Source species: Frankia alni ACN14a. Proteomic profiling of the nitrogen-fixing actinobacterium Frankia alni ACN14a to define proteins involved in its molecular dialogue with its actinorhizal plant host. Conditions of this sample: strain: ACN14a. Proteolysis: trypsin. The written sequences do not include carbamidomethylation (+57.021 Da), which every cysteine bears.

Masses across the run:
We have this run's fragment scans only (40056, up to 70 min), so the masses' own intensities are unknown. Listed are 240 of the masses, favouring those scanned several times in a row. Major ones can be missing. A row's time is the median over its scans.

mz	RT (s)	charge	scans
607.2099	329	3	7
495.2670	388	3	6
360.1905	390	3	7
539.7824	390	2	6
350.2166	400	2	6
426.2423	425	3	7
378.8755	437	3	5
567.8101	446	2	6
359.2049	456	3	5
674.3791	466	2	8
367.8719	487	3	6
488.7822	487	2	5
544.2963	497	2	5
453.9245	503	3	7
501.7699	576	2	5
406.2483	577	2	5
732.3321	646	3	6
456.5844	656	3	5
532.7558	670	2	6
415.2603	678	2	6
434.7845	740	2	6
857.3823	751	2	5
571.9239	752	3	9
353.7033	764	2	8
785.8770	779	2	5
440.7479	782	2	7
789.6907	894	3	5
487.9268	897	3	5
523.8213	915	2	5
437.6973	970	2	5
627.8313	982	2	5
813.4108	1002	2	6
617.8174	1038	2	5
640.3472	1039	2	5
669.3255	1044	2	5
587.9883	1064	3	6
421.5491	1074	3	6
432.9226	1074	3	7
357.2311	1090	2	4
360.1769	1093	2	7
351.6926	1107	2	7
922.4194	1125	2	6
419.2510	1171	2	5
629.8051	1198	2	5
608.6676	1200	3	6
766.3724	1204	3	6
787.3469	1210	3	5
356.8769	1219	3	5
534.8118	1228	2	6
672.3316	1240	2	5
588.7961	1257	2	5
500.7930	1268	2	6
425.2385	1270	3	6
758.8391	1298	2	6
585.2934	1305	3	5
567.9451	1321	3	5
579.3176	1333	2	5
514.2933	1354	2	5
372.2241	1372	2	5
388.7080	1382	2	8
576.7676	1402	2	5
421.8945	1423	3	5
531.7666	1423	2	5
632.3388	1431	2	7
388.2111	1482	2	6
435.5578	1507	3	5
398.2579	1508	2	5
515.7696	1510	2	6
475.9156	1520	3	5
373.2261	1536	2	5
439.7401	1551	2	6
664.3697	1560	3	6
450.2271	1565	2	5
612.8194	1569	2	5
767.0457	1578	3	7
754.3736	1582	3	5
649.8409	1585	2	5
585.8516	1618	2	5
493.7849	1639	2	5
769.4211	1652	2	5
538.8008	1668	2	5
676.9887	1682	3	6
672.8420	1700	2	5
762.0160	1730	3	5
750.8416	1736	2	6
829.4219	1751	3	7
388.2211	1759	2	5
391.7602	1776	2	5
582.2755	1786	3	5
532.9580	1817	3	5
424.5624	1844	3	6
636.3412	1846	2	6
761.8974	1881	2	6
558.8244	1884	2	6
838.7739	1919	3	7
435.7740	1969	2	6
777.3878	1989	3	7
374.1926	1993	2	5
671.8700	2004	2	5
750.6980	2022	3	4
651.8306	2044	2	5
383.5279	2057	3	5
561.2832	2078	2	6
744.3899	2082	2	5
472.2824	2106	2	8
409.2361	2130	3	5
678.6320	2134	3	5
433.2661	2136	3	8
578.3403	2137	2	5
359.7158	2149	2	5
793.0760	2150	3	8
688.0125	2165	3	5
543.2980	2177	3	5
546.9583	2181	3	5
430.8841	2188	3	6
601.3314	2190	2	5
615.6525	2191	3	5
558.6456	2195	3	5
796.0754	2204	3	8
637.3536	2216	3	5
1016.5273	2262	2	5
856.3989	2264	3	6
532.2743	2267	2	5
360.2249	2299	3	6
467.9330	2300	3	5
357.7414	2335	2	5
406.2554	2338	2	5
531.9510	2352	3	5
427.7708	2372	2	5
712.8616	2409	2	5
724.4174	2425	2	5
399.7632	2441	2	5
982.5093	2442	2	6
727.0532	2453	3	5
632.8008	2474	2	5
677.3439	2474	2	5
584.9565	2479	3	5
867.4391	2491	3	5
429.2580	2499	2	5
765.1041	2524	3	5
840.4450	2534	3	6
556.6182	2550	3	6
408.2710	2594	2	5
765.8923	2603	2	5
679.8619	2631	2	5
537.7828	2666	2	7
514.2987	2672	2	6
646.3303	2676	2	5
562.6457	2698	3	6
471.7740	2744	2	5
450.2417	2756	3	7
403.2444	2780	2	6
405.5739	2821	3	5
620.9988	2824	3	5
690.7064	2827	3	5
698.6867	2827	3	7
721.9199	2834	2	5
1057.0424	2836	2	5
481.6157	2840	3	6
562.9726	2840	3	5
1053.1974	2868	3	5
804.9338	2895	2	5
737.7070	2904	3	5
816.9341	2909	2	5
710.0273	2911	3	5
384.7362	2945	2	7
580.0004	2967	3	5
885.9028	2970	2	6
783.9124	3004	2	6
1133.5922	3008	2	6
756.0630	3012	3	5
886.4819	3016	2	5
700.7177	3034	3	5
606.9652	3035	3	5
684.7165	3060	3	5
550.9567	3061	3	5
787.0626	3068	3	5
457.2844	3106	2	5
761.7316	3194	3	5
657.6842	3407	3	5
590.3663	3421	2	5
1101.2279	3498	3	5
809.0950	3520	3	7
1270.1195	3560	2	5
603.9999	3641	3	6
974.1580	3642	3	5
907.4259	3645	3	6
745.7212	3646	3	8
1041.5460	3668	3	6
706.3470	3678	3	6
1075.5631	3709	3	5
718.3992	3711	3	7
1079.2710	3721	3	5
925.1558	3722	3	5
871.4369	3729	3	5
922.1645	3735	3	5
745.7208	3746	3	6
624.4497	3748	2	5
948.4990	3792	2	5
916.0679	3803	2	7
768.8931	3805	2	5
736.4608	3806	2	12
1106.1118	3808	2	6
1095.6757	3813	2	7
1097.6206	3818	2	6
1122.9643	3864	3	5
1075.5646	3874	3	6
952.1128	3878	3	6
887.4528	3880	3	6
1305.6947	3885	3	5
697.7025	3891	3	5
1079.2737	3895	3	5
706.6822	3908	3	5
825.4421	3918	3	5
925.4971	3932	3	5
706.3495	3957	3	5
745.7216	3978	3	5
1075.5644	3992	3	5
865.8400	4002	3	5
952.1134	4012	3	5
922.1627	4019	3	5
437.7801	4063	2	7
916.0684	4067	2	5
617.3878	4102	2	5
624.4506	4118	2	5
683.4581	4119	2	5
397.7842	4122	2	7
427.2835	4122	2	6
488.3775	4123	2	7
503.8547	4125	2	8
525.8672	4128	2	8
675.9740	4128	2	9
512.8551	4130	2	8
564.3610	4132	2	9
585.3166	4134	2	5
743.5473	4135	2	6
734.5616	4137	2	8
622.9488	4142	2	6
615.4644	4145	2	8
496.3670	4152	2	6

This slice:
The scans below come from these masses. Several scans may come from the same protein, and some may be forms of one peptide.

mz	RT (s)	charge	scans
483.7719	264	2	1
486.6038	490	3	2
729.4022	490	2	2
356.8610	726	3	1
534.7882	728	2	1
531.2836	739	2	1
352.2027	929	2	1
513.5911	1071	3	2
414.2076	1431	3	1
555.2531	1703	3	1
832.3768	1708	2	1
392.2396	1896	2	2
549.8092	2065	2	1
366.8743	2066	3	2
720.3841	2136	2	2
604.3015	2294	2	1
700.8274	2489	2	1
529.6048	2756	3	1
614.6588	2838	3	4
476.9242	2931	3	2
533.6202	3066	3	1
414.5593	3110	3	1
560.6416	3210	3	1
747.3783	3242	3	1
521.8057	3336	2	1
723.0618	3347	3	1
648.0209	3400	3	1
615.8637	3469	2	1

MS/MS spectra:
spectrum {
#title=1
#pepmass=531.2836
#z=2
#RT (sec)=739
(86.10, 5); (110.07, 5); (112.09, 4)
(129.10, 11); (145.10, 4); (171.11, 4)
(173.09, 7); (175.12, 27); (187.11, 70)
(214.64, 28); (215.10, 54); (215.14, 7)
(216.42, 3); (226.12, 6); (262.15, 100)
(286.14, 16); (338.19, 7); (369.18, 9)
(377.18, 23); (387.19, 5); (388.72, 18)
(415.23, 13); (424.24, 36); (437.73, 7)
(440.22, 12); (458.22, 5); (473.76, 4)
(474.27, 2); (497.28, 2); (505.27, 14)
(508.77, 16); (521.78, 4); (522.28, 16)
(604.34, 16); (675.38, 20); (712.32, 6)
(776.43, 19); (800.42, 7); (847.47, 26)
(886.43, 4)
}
Possible sequences:
* DVATAVKN[+0.9840]SR [0.99]
Ions assigned: 112.09 -> Imm-R-NH3, 145.10 -> int. AT-CO, 171.11 -> int. VA, 173.09 -> int. AT, 175.12 -> y1, 187.11 -> a2, 215.10 -> b2, 262.15 -> y2, 286.14 -> b3, 338.19 -> y6(2+), 369.18 -> b4-H2O, 377.18 -> y3, 387.19 -> b4, 388.72 -> y7(2+), 415.23 -> y8-H2O(2+), 424.24 -> y8(2+), 440.22 -> b5-H2O, 458.22 -> b5, 505.27 -> y4, 522.28 -> parent-H2O(2+), 604.34 -> y5, 675.38 -> y6, 776.43 -> y7, 800.42 -> b8, 847.47 -> y8

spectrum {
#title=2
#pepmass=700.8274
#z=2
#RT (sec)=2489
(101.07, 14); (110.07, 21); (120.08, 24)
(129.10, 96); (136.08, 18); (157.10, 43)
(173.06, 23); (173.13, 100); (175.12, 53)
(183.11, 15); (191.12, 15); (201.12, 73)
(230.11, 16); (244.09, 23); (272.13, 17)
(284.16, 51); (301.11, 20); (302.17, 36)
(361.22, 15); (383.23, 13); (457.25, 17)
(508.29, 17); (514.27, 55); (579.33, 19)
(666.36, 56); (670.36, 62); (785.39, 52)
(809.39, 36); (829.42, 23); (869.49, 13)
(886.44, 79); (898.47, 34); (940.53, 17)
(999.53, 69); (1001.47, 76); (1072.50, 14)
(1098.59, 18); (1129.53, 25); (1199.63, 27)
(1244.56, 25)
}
Possible sequences:
* GVDGADGYSAFSVR [0.99]
Ions assigned: 120.08 -> Imm-F, 129.10 -> a2, 136.08 -> Imm-Y, 157.10 -> b2, 173.06 -> int. DG, 175.12 -> y1, 244.09 -> int. DGA, 272.13 -> b3, 301.11 -> int. GADG, 361.22 -> y3, 508.29 -> y4, 579.33 -> y5, 666.36 -> y6, 829.42 -> y7, 886.44 -> y8, 1001.47 -> y9, 1072.50 -> y10, 1129.53 -> y11, 1244.56 -> y12
Looks chimeric with: TVTVTLDGVGGPAGR/2 at m/z 700.38, with 201.12 -> b2, 302.17 -> b3, 457.25 -> y5, 514.27 -> y6, 670.36 -> y8, 785.39 -> y9, 898.47 -> y10, 999.53 -> y11, 1098.59 -> y12

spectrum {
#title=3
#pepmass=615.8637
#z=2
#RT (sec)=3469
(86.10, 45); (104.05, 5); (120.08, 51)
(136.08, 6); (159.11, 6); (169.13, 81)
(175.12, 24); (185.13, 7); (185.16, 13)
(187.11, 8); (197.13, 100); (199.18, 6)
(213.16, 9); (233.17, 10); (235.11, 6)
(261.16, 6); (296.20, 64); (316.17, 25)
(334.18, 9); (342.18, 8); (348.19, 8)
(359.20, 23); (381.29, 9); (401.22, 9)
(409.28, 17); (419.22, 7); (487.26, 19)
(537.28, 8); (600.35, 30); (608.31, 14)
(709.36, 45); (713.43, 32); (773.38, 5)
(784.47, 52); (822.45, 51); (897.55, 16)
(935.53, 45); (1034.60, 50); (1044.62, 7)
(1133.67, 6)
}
Possible sequences:
* VSFLALLQPSR [0.99]
Ions assigned: 86.10 -> Imm-L/I, 120.08 -> Imm-F, 159.11 -> a2, 175.12 -> y1, 187.11 -> b2, 316.17 -> b3-H2O, 334.18 -> b3, 342.18 -> y3-NH3, 348.19 -> int. SFL, 359.20 -> y3, 487.26 -> y4, 600.35 -> y5, 713.43 -> y6, 784.47 -> y7, 897.55 -> y8, 1044.62 -> y9

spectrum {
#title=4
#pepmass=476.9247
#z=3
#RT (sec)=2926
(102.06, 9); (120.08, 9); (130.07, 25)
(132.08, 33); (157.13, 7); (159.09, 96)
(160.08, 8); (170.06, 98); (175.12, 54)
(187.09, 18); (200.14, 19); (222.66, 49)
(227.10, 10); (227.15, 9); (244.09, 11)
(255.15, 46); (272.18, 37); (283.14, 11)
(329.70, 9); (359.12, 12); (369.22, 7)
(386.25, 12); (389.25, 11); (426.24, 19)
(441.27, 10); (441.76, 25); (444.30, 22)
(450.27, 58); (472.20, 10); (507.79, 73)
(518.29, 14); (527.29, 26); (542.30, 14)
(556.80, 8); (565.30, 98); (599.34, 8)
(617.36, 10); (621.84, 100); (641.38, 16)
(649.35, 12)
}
Possible sequences:
* WLDDQLVDLRR [0.99]
Ions assigned: 159.09 -> Imm-W, 175.12 -> y1, 222.66 -> y3(2+), 244.09 -> int. DQ, 272.18 -> a2, 329.70 -> y5(2+), 359.12 -> int. DDQ, 386.25 -> y6(2+), 441.27 -> y7-H2O(2+), 441.76 -> y7-NH3(2+), 444.30 -> y3, 450.27 -> y7(2+), 472.20 -> int. LDDQ, 507.79 -> y8(2+), 542.30 -> y4-NH3, 565.30 -> y9(2+), 621.84 -> y10(2+), 641.38 -> y5-NH3

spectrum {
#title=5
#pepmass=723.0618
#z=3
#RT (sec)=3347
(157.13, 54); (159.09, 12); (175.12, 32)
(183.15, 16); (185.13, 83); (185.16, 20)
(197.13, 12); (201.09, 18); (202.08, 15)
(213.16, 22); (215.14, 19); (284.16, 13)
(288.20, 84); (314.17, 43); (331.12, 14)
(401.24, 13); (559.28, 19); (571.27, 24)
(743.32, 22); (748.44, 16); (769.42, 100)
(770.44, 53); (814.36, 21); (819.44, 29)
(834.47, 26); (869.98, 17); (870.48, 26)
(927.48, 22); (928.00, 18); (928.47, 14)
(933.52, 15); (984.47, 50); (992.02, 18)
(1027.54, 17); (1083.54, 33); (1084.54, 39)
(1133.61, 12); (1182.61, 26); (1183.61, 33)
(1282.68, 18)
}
Possible sequences:
* LAELGVSTLVVVGLAGDHCVR selected as M+2 [0.90]
* IAEDAGAVAVMALERVPADIR [0.05]
Ions assigned (first sequence): 157.13 -> a2, 175.12 -> y1, 185.13 -> b2, 314.17 -> b3, 401.24 -> int. VSTL, 571.27 -> y4, 743.32 -> y6, 814.36 -> y7, 984.47 -> y9, 1083.54 -> y10, 1084.54 -> y10 M+1, 1182.61 -> y11, 1183.61 -> y11 M+1

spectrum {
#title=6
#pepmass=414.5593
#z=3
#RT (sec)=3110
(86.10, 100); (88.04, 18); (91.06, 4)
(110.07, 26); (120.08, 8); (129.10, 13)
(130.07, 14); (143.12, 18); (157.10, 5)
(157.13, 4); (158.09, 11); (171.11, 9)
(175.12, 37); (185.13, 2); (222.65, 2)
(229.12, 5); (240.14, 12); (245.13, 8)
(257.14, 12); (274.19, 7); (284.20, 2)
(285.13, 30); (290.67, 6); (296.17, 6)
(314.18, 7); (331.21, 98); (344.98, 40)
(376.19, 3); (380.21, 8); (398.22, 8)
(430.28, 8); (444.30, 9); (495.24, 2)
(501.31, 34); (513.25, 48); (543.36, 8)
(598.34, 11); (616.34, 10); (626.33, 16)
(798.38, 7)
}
Possible sequences:
* HFLDLDGLGVR [0.99]
Ions assigned: 86.10 -> Imm-L/I, 88.04 -> Imm-D, 110.07 -> Imm-H, 120.08 -> Imm-F, 129.10 -> int. GV-CO, 143.12 -> int. GL-CO, 157.10 -> int. GV, 158.09 -> y1-NH3, 171.11 -> int. GL, 175.12 -> y1, 222.65 -> y4(2+), 229.12 -> int. LD, 257.14 -> a2, 274.19 -> y2, 285.13 -> b2, 314.18 -> y3-NH3, 331.21 -> y3, 376.19 -> int. FLD, 380.21 -> b3-H2O, 398.22 -> b3, 444.30 -> y4, 495.24 -> b4-H2O, 501.31 -> y5, 513.25 -> b4, 598.34 -> y6-H2O, 616.34 -> y6, 626.33 -> b5, 798.38 -> b7

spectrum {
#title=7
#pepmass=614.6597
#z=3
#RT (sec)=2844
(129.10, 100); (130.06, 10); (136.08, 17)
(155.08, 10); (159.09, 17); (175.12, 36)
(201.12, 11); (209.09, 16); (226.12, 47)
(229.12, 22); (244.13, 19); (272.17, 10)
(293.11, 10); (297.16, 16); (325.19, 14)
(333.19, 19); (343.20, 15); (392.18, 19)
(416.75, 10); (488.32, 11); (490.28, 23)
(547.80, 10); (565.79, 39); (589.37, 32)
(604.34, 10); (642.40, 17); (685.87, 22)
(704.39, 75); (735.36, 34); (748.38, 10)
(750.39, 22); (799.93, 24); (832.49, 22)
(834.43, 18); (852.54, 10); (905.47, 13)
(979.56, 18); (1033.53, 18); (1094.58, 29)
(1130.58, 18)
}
Possible sequences:
* DKVEYIDFKDTSLLR [0.99]
Ions assigned: 136.08 -> Imm-Y, 175.12 -> y1, 201.12 -> int. SL, 226.12 -> b2-H2O, 229.12 -> int. VE, 244.13 -> b2, 293.11 -> int. EY, 325.19 -> b3-H2O, 343.20 -> b3, 392.18 -> int. VEY, 416.75 -> y7(2+), 488.32 -> y4, 490.28 -> y8(2+), 547.80 -> y9(2+), 589.37 -> y5, 604.34 -> y10(2+), 685.87 -> y11(2+), 704.39 -> y6, 750.39 -> y12(2+), 799.93 -> y13(2+), 832.49 -> y7, 834.43 -> b14(2+), 979.56 -> y8, 1094.58 -> y9

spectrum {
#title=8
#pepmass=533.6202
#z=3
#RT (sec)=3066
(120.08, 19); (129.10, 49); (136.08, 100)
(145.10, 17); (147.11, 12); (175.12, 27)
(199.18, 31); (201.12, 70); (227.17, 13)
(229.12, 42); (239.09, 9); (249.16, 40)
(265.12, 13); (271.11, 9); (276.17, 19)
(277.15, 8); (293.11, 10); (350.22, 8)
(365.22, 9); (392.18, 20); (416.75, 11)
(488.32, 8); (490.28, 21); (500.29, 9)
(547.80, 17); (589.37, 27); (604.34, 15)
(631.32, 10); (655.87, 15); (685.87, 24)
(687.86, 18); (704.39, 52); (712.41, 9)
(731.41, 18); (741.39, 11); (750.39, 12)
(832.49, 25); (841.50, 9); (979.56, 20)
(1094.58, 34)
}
Against scan 7, the neutral mass is about 243.12 Da lighter. Shared peaks include that scan's y7(2+), y8, y8(2+), y9, y9(2+), y10(2+), y11(2+) and y12(2+).
Possible sequences:
* VEYIDFKDTSLLR [0.99]
Ions assigned: 120.08 -> Imm-F, 136.08 -> Imm-Y, 175.12 -> y1, 199.18 -> int. LL-CO, 201.12 -> a2, 227.17 -> int. LL, 229.12 -> b2, 265.12 -> int. EY-CO, 276.17 -> int. FK, 293.11 -> int. EY, 392.18 -> b3, 416.75 -> y7(2+), 488.32 -> y4, 490.28 -> y8(2+), 547.80 -> y9(2+), 589.37 -> y5, 604.34 -> y10(2+), 685.87 -> y11(2+), 704.39 -> y6, 741.39 -> y12-H2O(2+), 750.39 -> y12(2+), 832.49 -> y7, 979.56 -> y8, 1094.58 -> y9

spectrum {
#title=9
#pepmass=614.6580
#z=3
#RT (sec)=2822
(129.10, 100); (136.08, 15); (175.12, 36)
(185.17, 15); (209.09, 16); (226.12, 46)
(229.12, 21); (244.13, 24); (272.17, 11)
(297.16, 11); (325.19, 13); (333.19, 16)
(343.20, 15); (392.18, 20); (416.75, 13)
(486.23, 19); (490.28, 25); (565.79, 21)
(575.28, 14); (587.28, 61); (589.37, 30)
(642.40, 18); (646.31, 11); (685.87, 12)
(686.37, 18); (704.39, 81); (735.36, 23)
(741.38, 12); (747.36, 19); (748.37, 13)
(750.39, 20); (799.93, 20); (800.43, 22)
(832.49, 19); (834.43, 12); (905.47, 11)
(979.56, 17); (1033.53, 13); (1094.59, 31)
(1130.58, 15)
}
Same precursor as scan 7 and at about the same time. Shared peaks include scan 7's y7, y7(2+), y8, y8(2+), y9, y11(2+), y12(2+) and y13(2+).
Possible sequences:
* DKVEYIDFKDTSLLR [0.99]
Ions assigned: 136.08 -> Imm-Y, 175.12 -> y1, 226.12 -> b2-H2O, 229.12 -> int. VE, 244.13 -> b2, 325.19 -> b3-H2O, 343.20 -> b3, 392.18 -> int. VEY, 416.75 -> y7(2+), 490.28 -> y8(2+), 589.37 -> y5, 685.87 -> y11(2+), 686.37 -> y11(2+) M+1, 704.39 -> y6, 741.38 -> y12-H2O(2+), 750.39 -> y12(2+), 799.93 -> y13(2+), 800.43 -> y13(2+) M+1, 832.49 -> y7, 834.43 -> b14(2+), 979.56 -> y8, 1094.59 -> y9

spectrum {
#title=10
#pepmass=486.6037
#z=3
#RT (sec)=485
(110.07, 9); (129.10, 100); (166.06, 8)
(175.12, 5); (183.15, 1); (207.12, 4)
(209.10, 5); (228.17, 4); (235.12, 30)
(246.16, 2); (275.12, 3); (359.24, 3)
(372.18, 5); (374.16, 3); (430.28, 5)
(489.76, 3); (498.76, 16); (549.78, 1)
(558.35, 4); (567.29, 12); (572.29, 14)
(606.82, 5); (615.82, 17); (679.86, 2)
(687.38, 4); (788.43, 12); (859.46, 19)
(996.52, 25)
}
Possible sequences:
* VKPHHATEQALAR [0.99]
Ions assigned: 110.07 -> Imm-H, 175.12 -> y1, 207.12 -> int. PH-CO, 209.10 -> int. HA, 228.17 -> b2, 235.12 -> int. PH, 246.16 -> y2, 275.12 -> int. HH, 359.24 -> y3, 372.18 -> int. PHH, 430.28 -> y4, 489.76 -> y9-H2O(2+), 498.76 -> y9(2+), 567.29 -> y10(2+), 606.82 -> y11-H2O(2+), 615.82 -> y11(2+), 687.38 -> y6, 788.43 -> y7, 859.46 -> y8, 996.52 -> y9

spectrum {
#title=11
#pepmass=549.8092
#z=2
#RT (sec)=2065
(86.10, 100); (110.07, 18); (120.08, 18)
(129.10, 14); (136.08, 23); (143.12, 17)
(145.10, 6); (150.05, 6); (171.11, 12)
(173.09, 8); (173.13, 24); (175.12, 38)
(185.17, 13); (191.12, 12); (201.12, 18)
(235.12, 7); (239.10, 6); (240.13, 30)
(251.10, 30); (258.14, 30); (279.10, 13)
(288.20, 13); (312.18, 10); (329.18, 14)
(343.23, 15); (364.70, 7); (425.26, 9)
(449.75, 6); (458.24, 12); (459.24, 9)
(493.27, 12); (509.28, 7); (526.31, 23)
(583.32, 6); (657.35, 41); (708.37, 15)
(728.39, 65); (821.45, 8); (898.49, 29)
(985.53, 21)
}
Possible sequences:
* LSGLAMTLHR [0.99]
Ions assigned: 86.10 -> Imm-L/I, 110.07 -> Imm-H, 143.12 -> int. GL-CO, 171.11 -> int. GL, 173.13 -> a2, 175.12 -> y1, 201.12 -> b2, 240.13 -> b3-H2O, 258.14 -> b3, 312.18 -> y2, 329.18 -> y5(2+), 364.70 -> y6(2+), 425.26 -> y3, 449.75 -> y8(2+), 493.27 -> y9(2+), 526.31 -> y4, 657.35 -> y5, 728.39 -> y6, 898.49 -> y8, 985.53 -> y9

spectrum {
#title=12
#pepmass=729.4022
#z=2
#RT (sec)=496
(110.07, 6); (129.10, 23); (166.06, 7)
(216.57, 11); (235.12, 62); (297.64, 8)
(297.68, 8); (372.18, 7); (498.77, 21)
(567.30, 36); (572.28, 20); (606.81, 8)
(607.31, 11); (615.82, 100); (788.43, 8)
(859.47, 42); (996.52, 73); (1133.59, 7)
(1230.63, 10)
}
The same neutral mass as scan 10, at another charge and at about the same time. The peaks in common include that scan's y7, y8, y9, y9(2+), y10(2+) and y11(2+).
Possible sequences:
* VKPHHATEQALAR [0.90]
Ions assigned: 110.07 -> Imm-H, 235.12 -> int. PH, 372.18 -> int. PHH, 498.77 -> y9(2+), 567.30 -> y10(2+), 606.81 -> y11-H2O(2+), 607.31 -> y11-NH3(2+), 615.82 -> y11(2+), 788.43 -> y7, 859.47 -> y8, 996.52 -> y9, 1133.59 -> y10, 1230.63 -> y11

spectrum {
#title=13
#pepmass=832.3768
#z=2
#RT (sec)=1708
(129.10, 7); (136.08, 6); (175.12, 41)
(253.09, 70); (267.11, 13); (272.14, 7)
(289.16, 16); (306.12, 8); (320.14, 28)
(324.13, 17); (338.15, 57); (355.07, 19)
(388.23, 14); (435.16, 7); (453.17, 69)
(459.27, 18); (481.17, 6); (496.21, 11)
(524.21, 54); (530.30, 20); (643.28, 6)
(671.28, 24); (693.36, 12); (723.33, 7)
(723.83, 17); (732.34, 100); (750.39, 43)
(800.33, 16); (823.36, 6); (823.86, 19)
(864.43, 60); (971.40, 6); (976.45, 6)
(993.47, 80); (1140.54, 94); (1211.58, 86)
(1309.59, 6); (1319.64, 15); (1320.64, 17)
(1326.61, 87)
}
Possible sequences:
* AEHDAFENGYAAVNR [0.99]
Ions assigned: 136.08 -> Imm-Y, 175.12 -> y1, 253.09 -> int. HD, 267.11 -> int. EH, 272.14 -> y2-NH3, 289.16 -> y2, 320.14 -> b3-H2O, 324.13 -> int. HDA, 338.15 -> b3, 388.23 -> y3, 435.16 -> b4-H2O, 453.17 -> b4, 459.27 -> y4, 496.21 -> a5, 524.21 -> b5, 530.30 -> y5, 643.28 -> a6, 671.28 -> b6, 693.36 -> y6, 723.33 -> y13-H2O(2+), 723.83 -> y13-NH3(2+), 732.34 -> y13(2+), 750.39 -> y7, 800.33 -> b7, 823.86 -> parent-NH3(2+), 864.43 -> y8, 971.40 -> b9, 976.45 -> y9-NH3, 993.47 -> y9, 1140.54 -> y10, 1211.58 -> y11, 1309.59 -> y12-NH3, 1326.61 -> y12

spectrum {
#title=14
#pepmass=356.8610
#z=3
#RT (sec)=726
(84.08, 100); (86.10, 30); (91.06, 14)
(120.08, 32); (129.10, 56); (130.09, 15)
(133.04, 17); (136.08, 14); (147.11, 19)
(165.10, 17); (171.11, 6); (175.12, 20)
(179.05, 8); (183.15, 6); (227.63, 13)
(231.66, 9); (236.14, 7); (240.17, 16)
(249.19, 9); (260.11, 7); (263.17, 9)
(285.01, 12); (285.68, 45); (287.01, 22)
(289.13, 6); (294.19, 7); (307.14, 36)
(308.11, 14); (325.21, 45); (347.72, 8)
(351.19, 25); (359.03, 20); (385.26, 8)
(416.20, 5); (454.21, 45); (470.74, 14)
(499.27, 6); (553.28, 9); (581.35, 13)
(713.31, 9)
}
Possible sequences:
* KKVCVFCK [0.99]
Ions assigned: 84.08 -> Imm-K-NH3, 120.08 -> Imm-F, 129.10 -> b2(2+), 130.09 -> y1-NH3, 133.04 -> Imm-C(cam), 147.11 -> y1, 240.17 -> b2-NH3, 289.13 -> y2-H2O, 307.14 -> y2, 351.19 -> parent-NH3(3+), 454.21 -> y3, 470.74 -> y7(2+), 499.27 -> b4-NH3, 553.28 -> y4, 713.31 -> y5

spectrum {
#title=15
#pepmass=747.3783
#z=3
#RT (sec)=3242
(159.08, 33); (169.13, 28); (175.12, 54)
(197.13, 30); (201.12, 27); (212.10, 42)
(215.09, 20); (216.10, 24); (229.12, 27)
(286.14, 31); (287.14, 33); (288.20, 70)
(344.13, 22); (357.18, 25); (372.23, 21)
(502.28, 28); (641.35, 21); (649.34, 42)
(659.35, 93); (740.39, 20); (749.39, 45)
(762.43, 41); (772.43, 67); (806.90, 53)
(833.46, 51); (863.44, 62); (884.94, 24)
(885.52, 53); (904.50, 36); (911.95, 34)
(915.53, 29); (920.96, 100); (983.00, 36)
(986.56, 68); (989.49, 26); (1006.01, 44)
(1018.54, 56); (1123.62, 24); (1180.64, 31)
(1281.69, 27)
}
Possible sequences:
* ASAGLDLDTDTGHTLLGALQDR [0.99]
Ions assigned: 159.08 -> b2, 175.12 -> y1, 201.12 -> int. LD-CO, 212.10 -> b3-H2O, 216.10 -> int. SAG, 229.12 -> int. LD, 286.14 -> int. GLD, 287.14 -> b4, 357.18 -> int. LQD, 641.35 -> y12(2+), 659.35 -> y6, 740.39 -> y14-H2O(2+), 749.39 -> y14(2+), 772.43 -> y7, 806.90 -> y15(2+), 863.44 -> y16(2+), 885.52 -> y8, 920.96 -> y17(2+), 986.56 -> y9, 1006.01 -> y19(2+), 1123.62 -> y10, 1180.64 -> y11, 1281.69 -> y12

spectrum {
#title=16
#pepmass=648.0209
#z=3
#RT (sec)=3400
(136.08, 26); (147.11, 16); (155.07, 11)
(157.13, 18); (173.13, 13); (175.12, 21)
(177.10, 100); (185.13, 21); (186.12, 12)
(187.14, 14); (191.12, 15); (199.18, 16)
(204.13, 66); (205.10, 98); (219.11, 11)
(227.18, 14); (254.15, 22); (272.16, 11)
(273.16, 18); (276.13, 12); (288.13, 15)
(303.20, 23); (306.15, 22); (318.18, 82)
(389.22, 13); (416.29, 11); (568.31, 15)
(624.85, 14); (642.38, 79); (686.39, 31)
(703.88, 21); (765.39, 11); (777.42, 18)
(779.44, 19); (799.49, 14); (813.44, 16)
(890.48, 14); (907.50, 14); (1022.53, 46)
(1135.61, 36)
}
Possible sequences:
* GFLAFGTLLDQHPELVGK [0.99]
Ions assigned: 147.11 -> y1, 157.13 -> int. LA-CO, 177.10 -> a2, 185.13 -> int. LA, 186.12 -> y2-H2O, 191.12 -> int. AF-CO, 199.18 -> int. LL-CO, 204.13 -> y2, 205.10 -> b2, 219.11 -> int. AF, 227.18 -> int. LL, 276.13 -> int. AFG, 288.13 -> int. FGT-H2O, 303.20 -> y3, 306.15 -> int. FGT, 318.18 -> b3, 389.22 -> b4, 416.29 -> y4, 568.31 -> y10(2+), 624.85 -> y11(2+), 642.38 -> y6, 703.88 -> y13(2+), 777.42 -> y14(2+), 779.44 -> y7, 890.48 -> y8-NH3, 907.50 -> y8, 1022.53 -> y9, 1135.61 -> y10

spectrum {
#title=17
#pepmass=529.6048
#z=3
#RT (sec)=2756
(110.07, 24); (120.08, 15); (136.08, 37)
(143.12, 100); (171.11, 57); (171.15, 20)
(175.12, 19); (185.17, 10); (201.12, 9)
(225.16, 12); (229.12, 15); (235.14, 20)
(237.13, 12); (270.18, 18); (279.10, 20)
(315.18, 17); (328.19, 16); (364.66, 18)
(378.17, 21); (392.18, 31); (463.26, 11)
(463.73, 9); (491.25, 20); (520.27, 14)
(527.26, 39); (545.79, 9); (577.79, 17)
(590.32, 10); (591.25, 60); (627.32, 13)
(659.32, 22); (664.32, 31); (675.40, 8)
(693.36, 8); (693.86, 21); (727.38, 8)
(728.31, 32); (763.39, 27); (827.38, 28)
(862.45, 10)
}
Possible sequences:
* GLVYDLVVHPDGM[+15.9949]R [0.99]
Ions assigned: 110.07 -> Imm-H, 136.08 -> Imm-Y, 143.12 -> a2, 171.11 -> b2, 175.12 -> y1, 201.12 -> int. DL-CO, 229.12 -> int. DL, 237.13 -> int. VH, 270.18 -> b3, 279.10 -> int. YD, 315.18 -> y3-CH4SO, 328.19 -> int. DLV, 364.66 -> y6(2+), 378.17 -> int. VYD, 392.18 -> int. YDL, 463.73 -> y8(2+), 491.25 -> int. LVYD, 520.27 -> y9(2+), 527.26 -> y5-CH4SO, 545.79 -> y10-CH4SO(2+), 577.79 -> y10(2+), 591.25 -> y5, 627.32 -> y11-CH4SO(2+), 659.32 -> y11(2+), 664.32 -> y6-CH4SO, 728.31 -> y6, 763.39 -> y7-CH4SO, 827.38 -> y7, 862.45 -> y8-CH4SO

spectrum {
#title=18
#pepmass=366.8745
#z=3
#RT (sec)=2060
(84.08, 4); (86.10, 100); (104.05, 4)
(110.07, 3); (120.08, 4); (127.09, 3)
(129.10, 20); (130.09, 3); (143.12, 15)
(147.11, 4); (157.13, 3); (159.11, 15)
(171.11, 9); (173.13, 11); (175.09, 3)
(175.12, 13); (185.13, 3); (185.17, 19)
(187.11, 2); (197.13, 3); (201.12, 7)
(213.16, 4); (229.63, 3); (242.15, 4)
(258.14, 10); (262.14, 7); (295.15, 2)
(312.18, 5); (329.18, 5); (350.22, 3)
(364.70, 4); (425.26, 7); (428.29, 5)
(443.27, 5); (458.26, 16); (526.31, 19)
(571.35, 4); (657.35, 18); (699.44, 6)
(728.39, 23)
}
The same neutral mass as scan 11, in a different charge state and at about the same time. The peaks in common include scan 11's b3, y1, y3, y4, y5, y5(2+), y6 and y6(2+).
Possible sequences:
* LSGLAMTLHR [0.99]
Ions assigned: 86.10 -> Imm-L/I, 104.05 -> Imm-M, 110.07 -> Imm-H, 143.12 -> int. GL-CO, 157.13 -> int. LA-CO, 171.11 -> int. GL, 173.13 -> a2, 175.12 -> y1, 185.13 -> int. LA, 201.12 -> b2, 242.15 -> int. GLA, 258.14 -> b3, 295.15 -> y2-NH3, 329.18 -> y5(2+), 364.70 -> y6(2+), 425.26 -> y3, 526.31 -> y4, 657.35 -> y5, 728.39 -> y6

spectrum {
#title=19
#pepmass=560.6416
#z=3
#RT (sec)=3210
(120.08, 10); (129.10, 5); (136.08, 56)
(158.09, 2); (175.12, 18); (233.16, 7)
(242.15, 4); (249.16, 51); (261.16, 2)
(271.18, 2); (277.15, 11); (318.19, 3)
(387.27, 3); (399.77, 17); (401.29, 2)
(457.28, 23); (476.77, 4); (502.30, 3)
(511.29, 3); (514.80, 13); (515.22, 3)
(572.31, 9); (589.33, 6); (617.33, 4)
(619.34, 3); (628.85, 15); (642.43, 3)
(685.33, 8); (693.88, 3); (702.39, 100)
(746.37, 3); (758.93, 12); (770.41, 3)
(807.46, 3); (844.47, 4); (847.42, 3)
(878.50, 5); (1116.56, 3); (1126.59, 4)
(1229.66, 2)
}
Possible sequences:
* YIFLDDDRQLILR [0.99]
Ions assigned: 120.08 -> Imm-F, 136.08 -> Imm-Y, 158.09 -> y1-NH3, 175.12 -> y1, 233.16 -> int. IF-CO, 242.15 -> int. QL, 249.16 -> a2, 261.16 -> int. IF, 271.18 -> y2-NH3, 277.15 -> b2, 399.77 -> y6(2+), 401.29 -> y3, 457.28 -> y7(2+), 514.80 -> y8(2+), 515.22 -> int. DDRQ, 572.31 -> y9(2+), 628.85 -> y10(2+), 642.43 -> y5, 693.88 -> y11-NH3(2+), 702.39 -> y11(2+), 758.93 -> y12(2+), 1126.59 -> y9-NH3

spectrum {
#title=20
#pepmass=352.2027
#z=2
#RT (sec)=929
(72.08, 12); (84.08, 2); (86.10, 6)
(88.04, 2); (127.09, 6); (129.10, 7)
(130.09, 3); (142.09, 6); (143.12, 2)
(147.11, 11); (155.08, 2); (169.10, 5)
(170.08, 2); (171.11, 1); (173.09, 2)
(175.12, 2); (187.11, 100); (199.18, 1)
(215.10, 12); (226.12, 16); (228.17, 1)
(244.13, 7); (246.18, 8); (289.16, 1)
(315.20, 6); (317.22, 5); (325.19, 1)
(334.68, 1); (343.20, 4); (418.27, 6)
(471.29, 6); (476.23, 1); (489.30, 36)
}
Relative to scan 1, this peptide measures about 358.16 Da lighter. Shared peaks include scan 1's b2. Moved by the same mass: scan 1's y4 to 147.11 (y1 here), y5 to 246.18 (y2 here), y6 to 317.22 (y3 here), y7 to 418.27 (y4 here), y8 to 489.30 (y5 here).
Possible sequences:
* DVATAVK [0.99]
Ions assigned: 72.08 -> Imm-V, 84.08 -> Imm-K-NH3, 88.04 -> a1, 129.10 -> y1-H2O, 130.09 -> y1-NH3, 143.12 -> int. VA-CO, 147.11 -> y1, 155.08 -> int. AT-H2O, 171.11 -> int. VA, 173.09 -> int. AT, 187.11 -> a2, 215.10 -> b2, 226.12 -> int. ATA-H2O, 228.17 -> y2-H2O, 244.13 -> int. ATA, 246.18 -> y2, 317.22 -> y3, 343.20 -> parent-H2O(2+), 418.27 -> y4, 471.29 -> y5-H2O, 489.30 -> y5

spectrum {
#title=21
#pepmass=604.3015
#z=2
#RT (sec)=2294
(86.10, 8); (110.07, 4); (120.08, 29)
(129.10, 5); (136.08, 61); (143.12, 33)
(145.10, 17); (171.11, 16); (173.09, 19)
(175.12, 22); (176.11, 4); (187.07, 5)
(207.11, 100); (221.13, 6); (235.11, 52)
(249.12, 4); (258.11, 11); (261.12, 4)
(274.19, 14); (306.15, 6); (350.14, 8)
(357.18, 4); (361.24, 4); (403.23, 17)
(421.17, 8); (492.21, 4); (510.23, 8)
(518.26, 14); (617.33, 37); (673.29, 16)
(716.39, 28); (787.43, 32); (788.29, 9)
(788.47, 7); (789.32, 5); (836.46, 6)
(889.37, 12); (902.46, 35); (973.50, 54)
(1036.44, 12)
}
Possible sequences:
* AYADAVVDEVR [0.99]
Ions assigned: 136.08 -> Imm-Y, 175.12 -> y1, 187.07 -> int. AD, 207.11 -> a2, 235.11 -> b2, 258.11 -> int. ADA, 274.19 -> y2, 306.15 -> b3, 350.14 -> int. YAD, 357.18 -> int. ADAV, 403.23 -> y3, 421.17 -> b4, 492.21 -> b5, 518.26 -> y4, 617.33 -> y5, 716.39 -> y6, 787.43 -> y7, 902.46 -> y8, 973.50 -> y9
Looks chimeric with: AVFTDYGYDR/2 at m/z 603.77, with 171.11 -> b2, 510.23 -> y4, 673.29 -> y5, 889.37 -> y7, 1036.44 -> y8

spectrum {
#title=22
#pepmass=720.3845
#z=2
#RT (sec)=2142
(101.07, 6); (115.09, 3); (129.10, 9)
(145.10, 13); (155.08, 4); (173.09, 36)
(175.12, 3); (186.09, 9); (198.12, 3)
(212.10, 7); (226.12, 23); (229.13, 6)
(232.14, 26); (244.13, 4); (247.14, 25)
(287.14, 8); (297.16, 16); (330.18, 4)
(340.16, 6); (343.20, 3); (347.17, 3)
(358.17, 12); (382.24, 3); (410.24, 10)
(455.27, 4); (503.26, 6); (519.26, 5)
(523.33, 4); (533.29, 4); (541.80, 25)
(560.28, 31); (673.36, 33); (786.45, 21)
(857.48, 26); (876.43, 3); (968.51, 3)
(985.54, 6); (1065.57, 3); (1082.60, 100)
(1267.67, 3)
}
Possible sequences:
* ATGQPQAIIGGVDGR [0.99]
Ions assigned: 101.07 -> Imm-Q, 145.10 -> a2, 155.08 -> b2-H2O, 173.09 -> b2, 175.12 -> y1, 186.09 -> int. GQ, 198.12 -> int. QP-CO, 212.10 -> b3-H2O, 226.12 -> int. QP, 232.14 -> y2, 287.14 -> int. TGQ, 297.16 -> int. PQA, 330.18 -> a4, 340.16 -> b4-H2O, 347.17 -> y3, 358.17 -> b4, 410.24 -> int. PQAI, 503.26 -> y5, 523.33 -> int. PQAII, 533.29 -> y11-NH3(2+), 541.80 -> y11(2+), 560.28 -> y6, 673.36 -> y7, 786.45 -> y8, 857.48 -> y9, 968.51 -> y10-NH3, 985.54 -> y10, 1065.57 -> y11-NH3, 1082.60 -> y11, 1267.67 -> y13

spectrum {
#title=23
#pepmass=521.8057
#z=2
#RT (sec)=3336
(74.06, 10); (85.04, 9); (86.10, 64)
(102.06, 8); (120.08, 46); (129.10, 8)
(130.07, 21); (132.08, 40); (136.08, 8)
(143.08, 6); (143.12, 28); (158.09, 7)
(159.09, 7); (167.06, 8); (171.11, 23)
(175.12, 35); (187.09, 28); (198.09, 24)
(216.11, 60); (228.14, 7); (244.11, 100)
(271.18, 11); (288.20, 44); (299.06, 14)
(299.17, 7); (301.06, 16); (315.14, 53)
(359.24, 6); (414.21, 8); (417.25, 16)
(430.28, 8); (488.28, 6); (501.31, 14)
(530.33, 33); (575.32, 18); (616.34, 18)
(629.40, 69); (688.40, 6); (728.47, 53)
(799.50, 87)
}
Possible sequences:
* GWAVVLELR [0.99]
Ions assigned: 86.10 -> Imm-L/I, 102.06 -> Imm-E, 143.12 -> int. AV-CO, 158.09 -> y1-NH3, 159.09 -> Imm-W, 171.11 -> int. AV, 175.12 -> y1, 216.11 -> a2, 244.11 -> b2, 271.18 -> y2-NH3, 288.20 -> y2, 315.14 -> b3, 414.21 -> b4, 417.25 -> y3, 530.33 -> y4, 629.40 -> y5, 728.47 -> y6, 799.50 -> y7

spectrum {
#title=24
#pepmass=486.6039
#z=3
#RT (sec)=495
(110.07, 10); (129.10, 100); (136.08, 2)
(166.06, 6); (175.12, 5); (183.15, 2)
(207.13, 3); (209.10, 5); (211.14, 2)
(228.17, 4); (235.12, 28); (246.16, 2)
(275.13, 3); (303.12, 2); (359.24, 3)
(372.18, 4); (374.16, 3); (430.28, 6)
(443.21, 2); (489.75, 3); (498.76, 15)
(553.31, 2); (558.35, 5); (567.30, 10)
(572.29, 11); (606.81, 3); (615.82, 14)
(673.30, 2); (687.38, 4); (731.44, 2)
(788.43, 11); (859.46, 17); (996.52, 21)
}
Same neutral mass as scan 12, in a different charge state and at about the same time. Shared peaks include scan 12's y7, y8, y9, y9(2+), y10(2+) and y11(2+).
Possible sequences:
* VKPHHATEQALAR [0.99]
Ions assigned: 110.07 -> Imm-H, 175.12 -> y1, 207.13 -> int. PH-CO, 209.10 -> int. HA, 211.14 -> b2-NH3, 228.17 -> b2, 235.12 -> int. PH, 246.16 -> y2, 275.13 -> int. HH, 359.24 -> y3, 372.18 -> int. PHH, 430.28 -> y4, 443.21 -> int. PHHA, 489.75 -> y9-H2O(2+), 498.76 -> y9(2+), 567.30 -> y10(2+), 606.81 -> y11-H2O(2+), 615.82 -> y11(2+), 673.30 -> int. PHHATE, 687.38 -> y6, 788.43 -> y7, 859.46 -> y8, 996.52 -> y9

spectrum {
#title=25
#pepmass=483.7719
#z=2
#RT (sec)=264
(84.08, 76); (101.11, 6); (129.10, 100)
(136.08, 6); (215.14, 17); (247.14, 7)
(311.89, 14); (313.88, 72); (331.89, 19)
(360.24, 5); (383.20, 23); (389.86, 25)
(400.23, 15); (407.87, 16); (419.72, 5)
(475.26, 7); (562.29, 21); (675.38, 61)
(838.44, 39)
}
Possible sequences:
* KYISDRGK [0.99]
Ions assigned: 84.08 -> Imm-K-NH3, 101.11 -> a1, 129.10 -> y1-H2O, 136.08 -> Imm-Y, 360.24 -> y3, 419.72 -> y7(2+), 475.26 -> y4, 562.29 -> y5, 675.38 -> y6, 838.44 -> y7

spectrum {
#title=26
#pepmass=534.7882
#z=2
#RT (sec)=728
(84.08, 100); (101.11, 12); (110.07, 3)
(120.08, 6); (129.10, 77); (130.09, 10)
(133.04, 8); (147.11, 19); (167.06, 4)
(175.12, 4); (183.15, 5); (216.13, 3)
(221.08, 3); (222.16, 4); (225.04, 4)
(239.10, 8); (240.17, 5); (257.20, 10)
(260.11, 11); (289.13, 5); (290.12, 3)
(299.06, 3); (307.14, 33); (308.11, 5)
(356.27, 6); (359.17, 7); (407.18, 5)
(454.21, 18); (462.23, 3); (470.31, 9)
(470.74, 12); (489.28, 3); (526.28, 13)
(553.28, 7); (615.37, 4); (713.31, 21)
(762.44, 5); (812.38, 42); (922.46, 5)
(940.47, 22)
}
The same neutral mass as scan 14, in a different charge state and at about the same time. The peaks in common include that scan's y1, y2, y3, y4, y5 and y7(2+).
Possible sequences:
* KKVCVFCK [0.99]
Ions assigned: 84.08 -> Imm-K-NH3, 101.11 -> a1, 120.08 -> Imm-F, 129.10 -> y1-H2O, 130.09 -> y1-NH3, 133.04 -> Imm-C(cam), 147.11 -> y1, 240.17 -> b2-NH3, 257.20 -> b2, 260.11 -> int. VC, 289.13 -> y2-H2O, 290.12 -> y2-NH3, 307.14 -> y2, 308.11 -> int. FC, 356.27 -> b3, 359.17 -> int. VCV, 407.18 -> int. CVF, 454.21 -> y3, 462.23 -> y7-NH3(2+), 470.74 -> y7(2+), 526.28 -> parent-NH3(2+), 553.28 -> y4, 615.37 -> b5, 713.31 -> y5, 762.44 -> b6, 812.38 -> y6, 922.46 -> b7, 940.47 -> y7

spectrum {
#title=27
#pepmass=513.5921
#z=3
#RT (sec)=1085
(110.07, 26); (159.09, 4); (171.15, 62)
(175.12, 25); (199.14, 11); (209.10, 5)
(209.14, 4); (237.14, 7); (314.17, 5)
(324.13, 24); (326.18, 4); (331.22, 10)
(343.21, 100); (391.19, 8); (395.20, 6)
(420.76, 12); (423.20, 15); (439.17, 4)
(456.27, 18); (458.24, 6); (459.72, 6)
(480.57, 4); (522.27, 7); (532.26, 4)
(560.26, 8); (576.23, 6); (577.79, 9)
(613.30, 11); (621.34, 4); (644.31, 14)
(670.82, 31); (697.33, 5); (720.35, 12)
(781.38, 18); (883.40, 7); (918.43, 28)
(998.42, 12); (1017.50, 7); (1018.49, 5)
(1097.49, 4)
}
Possible sequences:
* VVDAHVHHWDPAR [0.99]
Ions assigned: 110.07 -> Imm-H, 159.09 -> Imm-W, 171.15 -> a2, 175.12 -> y1, 199.14 -> b2, 209.10 -> int. AH, 209.14 -> int. HV-CO, 237.14 -> int. HV, 314.17 -> b3, 324.13 -> int. DAH, 326.18 -> y3-NH3, 343.21 -> y3, 391.19 -> y6(2+), 423.20 -> int. VDAH, 439.17 -> int. HWD, 458.24 -> y4, 459.72 -> y7(2+), 480.57 -> y12(3+), 522.27 -> b5, 532.26 -> b9-H2O(2+), 576.23 -> int. HHWD, 577.79 -> y9(2+), 613.30 -> y10(2+), 621.34 -> b6, 644.31 -> y5, 670.82 -> y11(2+), 720.35 -> y12(2+), 781.38 -> y6, 918.43 -> y7, 1017.50 -> y8

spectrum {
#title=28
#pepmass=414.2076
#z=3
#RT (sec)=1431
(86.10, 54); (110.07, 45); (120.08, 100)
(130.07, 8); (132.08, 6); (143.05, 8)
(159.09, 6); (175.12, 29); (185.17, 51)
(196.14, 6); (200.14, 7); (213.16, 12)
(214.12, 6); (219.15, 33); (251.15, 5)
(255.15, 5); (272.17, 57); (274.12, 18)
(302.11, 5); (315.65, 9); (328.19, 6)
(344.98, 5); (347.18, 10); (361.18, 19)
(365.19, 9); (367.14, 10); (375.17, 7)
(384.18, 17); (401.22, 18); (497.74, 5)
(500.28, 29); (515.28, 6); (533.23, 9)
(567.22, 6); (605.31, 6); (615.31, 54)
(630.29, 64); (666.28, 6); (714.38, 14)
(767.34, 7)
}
Possible sequences:
* FVNLHPGDGER [0.99]
Ions assigned: 86.10 -> Imm-L/I, 110.07 -> Imm-H, 120.08 -> Imm-F, 175.12 -> y1, 214.12 -> int. VN, 219.15 -> a2, 251.15 -> int. LH, 315.65 -> y6(2+), 361.18 -> b3, 365.19 -> int. NLH, 375.17 -> y7-H2O(2+), 384.18 -> y7(2+), 497.74 -> y9(2+), 533.23 -> y5, 630.29 -> y6, 767.34 -> y7
Looks chimeric with: IVDVPER/2 at m/z 414.23, with 213.16 -> b2, 328.19 -> b3, 401.22 -> y3, 500.28 -> y4, 615.31 -> y5, 714.38 -> y6

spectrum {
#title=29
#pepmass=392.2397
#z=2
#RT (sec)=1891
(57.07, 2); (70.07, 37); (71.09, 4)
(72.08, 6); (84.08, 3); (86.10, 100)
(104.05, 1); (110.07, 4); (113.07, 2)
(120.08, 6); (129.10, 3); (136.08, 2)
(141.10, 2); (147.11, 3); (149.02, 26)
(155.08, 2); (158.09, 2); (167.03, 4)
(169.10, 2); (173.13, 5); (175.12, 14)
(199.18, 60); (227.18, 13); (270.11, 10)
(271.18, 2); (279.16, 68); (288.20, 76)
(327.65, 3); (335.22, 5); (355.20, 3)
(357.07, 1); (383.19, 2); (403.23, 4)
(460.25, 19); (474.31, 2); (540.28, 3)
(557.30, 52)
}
Possible sequences:
* ILPGDIR [0.99]
Ions assigned: 70.07 -> Imm-P, 86.10 -> Imm-L/I, 155.08 -> int. PG, 158.09 -> y1-NH3, 175.12 -> y1, 199.18 -> a2, 227.18 -> b2, 270.11 -> int. PGD, 271.18 -> y2-NH3, 279.16 -> y5(2+), 288.20 -> y2, 383.19 -> int. LPGD, 403.23 -> y3, 460.25 -> y4, 540.28 -> y5-NH3, 557.30 -> y5

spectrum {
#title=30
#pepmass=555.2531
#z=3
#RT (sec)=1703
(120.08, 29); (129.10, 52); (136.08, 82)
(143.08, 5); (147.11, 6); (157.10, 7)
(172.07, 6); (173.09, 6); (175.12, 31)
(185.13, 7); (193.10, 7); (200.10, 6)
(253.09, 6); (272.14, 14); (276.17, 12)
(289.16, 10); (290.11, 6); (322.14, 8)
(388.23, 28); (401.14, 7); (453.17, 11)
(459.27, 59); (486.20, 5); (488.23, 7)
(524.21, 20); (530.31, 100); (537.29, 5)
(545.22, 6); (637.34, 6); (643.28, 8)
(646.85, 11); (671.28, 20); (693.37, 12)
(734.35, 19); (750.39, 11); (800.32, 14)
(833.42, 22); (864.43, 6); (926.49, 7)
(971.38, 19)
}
The same neutral mass as scan 13, at another charge and at about the same time. Recurring here: scan 13's y1, y2, y3, y4, y5, y6, y7 and y8.
Possible sequences:
* AEHDAFENGYAAVNR [0.99]
Ions assigned: 120.08 -> Imm-F, 136.08 -> Imm-Y, 143.08 -> int. AA, 172.07 -> int. NG, 173.09 -> a2, 175.12 -> y1, 253.09 -> int. HD, 272.14 -> y2-NH3, 289.16 -> y2, 388.23 -> y3, 453.17 -> b4, 459.27 -> y4, 486.20 -> b9(2+), 488.23 -> y9-H2O(2+), 524.21 -> b5, 530.31 -> y5, 643.28 -> a6, 671.28 -> b6, 693.37 -> y6, 750.39 -> y7, 800.32 -> b7, 864.43 -> y8, 971.38 -> b9

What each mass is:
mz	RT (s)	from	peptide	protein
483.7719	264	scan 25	KYISDRGK	rpsR2
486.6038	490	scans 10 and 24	VKPHHATEQALAR	DUF3616 domain-containing protein (Q0RN92)
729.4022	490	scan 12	VKPHHATEQALAR	DUF3616 domain-containing protein (Q0RN92)
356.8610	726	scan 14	KKVCVFCK	rpsR2
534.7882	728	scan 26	KKVCVFCK	rpsR2
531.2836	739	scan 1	DVATAVKN[+0.9840]SR	rpsR2
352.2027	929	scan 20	DVATAVK	rpsR2
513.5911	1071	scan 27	VVDAHVHHWDPAR	Amidohydrolase-related domain-containing protein (Q0REX9)
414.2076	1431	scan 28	FVNLHPGDGER	pncA
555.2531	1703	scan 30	AEHDAFENGYAAVNR	Alpha,alpha-trehalose-phosphate synthase [UDP-forming] 1 (Trehalose-6-phosphate synthase) (UDP-glucose-glucosephosphate glucosyltransferase) (Q0RNF6)
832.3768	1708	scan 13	AEHDAFENGYAAVNR	Alpha,alpha-trehalose-phosphate synthase [UDP-forming] 1 (Trehalose-6-phosphate synthase) (UDP-glucose-glucosephosphate glucosyltransferase) (Q0RNF6)
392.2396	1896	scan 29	ILPGDIR	Alpha,alpha-trehalose-phosphate synthase [UDP-forming] 1 (Trehalose-6-phosphate synthase) (UDP-glucose-glucosephosphate glucosyltransferase) (Q0RNF6)
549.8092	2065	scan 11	LSGLAMTLHR	Amidohydrolase-related domain-containing protein (Q0REX9)
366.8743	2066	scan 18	LSGLAMTLHR	Amidohydrolase-related domain-containing protein (Q0REX9)
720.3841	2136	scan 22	ATGQPQAIIGGVDGR	Amidohydrolase-related domain-containing protein (Q0REX9)
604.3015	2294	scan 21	AYADAVVDEVR	Alpha,alpha-trehalose-phosphate synthase [UDP-forming] 1 (Trehalose-6-phosphate synthase) (UDP-glucose-glucosephosphate glucosyltransferase) (Q0RNF6)
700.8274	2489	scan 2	GVDGADGYSAFSVR	pncA
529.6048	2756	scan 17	GLVYDLVVHPDGM[+15.9949]R	Amidohydrolase-related domain-containing protein (Q0REX9)
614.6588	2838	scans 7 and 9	DKVEYIDFKDTSLLR	rpsR2
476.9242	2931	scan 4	WLDDQLVDLRR	Alpha,alpha-trehalose-phosphate synthase [UDP-forming] 1 (Trehalose-6-phosphate synthase) (UDP-glucose-glucosephosphate glucosyltransferase) (Q0RNF6)
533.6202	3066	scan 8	VEYIDFKDTSLLR	rpsR2
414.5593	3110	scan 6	HFLDLDGLGVR	DUF3616 domain-containing protein (Q0RN92)
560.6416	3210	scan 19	YIFLDDDRQLILR	Alpha,alpha-trehalose-phosphate synthase [UDP-forming] 1 (Trehalose-6-phosphate synthase) (UDP-glucose-glucosephosphate glucosyltransferase) (Q0RNF6)
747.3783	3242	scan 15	ASAGLDLDTDTGHTLLGALQDR	Amidohydrolase-related domain-containing protein (Q0REX9)
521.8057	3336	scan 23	GWAVVLELR	DUF3616 domain-containing protein (Q0RN92)
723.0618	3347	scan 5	LAELGVSTLVVVGLAGDHCVR selected as M+2	pncA
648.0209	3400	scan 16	GFLAFGTLLDQHPELVGK	Alpha,alpha-trehalose-phosphate synthase [UDP-forming] 1 (Trehalose-6-phosphate synthase) (UDP-glucose-glucosephosphate glucosyltransferase) (Q0RNF6)
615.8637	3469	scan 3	VSFLALLQPSR	Alpha,alpha-trehalose-phosphate synthase [UDP-forming] 1 (Trehalose-6-phosphate synthase) (UDP-glucose-glucosephosphate glucosyltransferase) (Q0RNF6)

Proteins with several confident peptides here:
- Scans 1, 7, 8, 9, 14, 20, 25 and 26: 6 peptides of Small ribosomal subunit protein bS18B (rpsR2, Q0RAR6). These scans cover residues 6-36 and 52-61 of its 73 residues.
- Scans 2, 5 and 28: 3 peptides of nicotinamidase (pncA, Q0RNW4). These scans cover residues 88-101, 117-137 and 159-169 of its 182 residues.
- Scans 3, 4, 13, 16, 19, 21, 29 and 30: 7 peptides of Alpha,alpha-trehalose-phosphate synthase [UDP-forming] 1 (Trehalose-6-phosphate synthase) (UDP-glucose-glucosephosphate glucosyltransferase) (FRAAL2283, Q0RNF6). These scans cover residues 138-163, 210-216, 298-310, 323-351 and 491-501 of its 506 residues.
- Scans 6, 10, 12, 23 and 24: 3 peptides of DUF3616 domain-containing protein (FRAAL2348, Q0RN92). These scans cover residues 118-130, 231-239 and 272-282 of its 383 residues.
- Scans 11, 15, 17, 18, 22 and 27: 5 peptides of Amidohydrolase-related domain-containing protein (FRAAL5340, Q0REX9). These scans cover residues 7-19, 88-102, 126-161 and 212-221 of its 291 residues.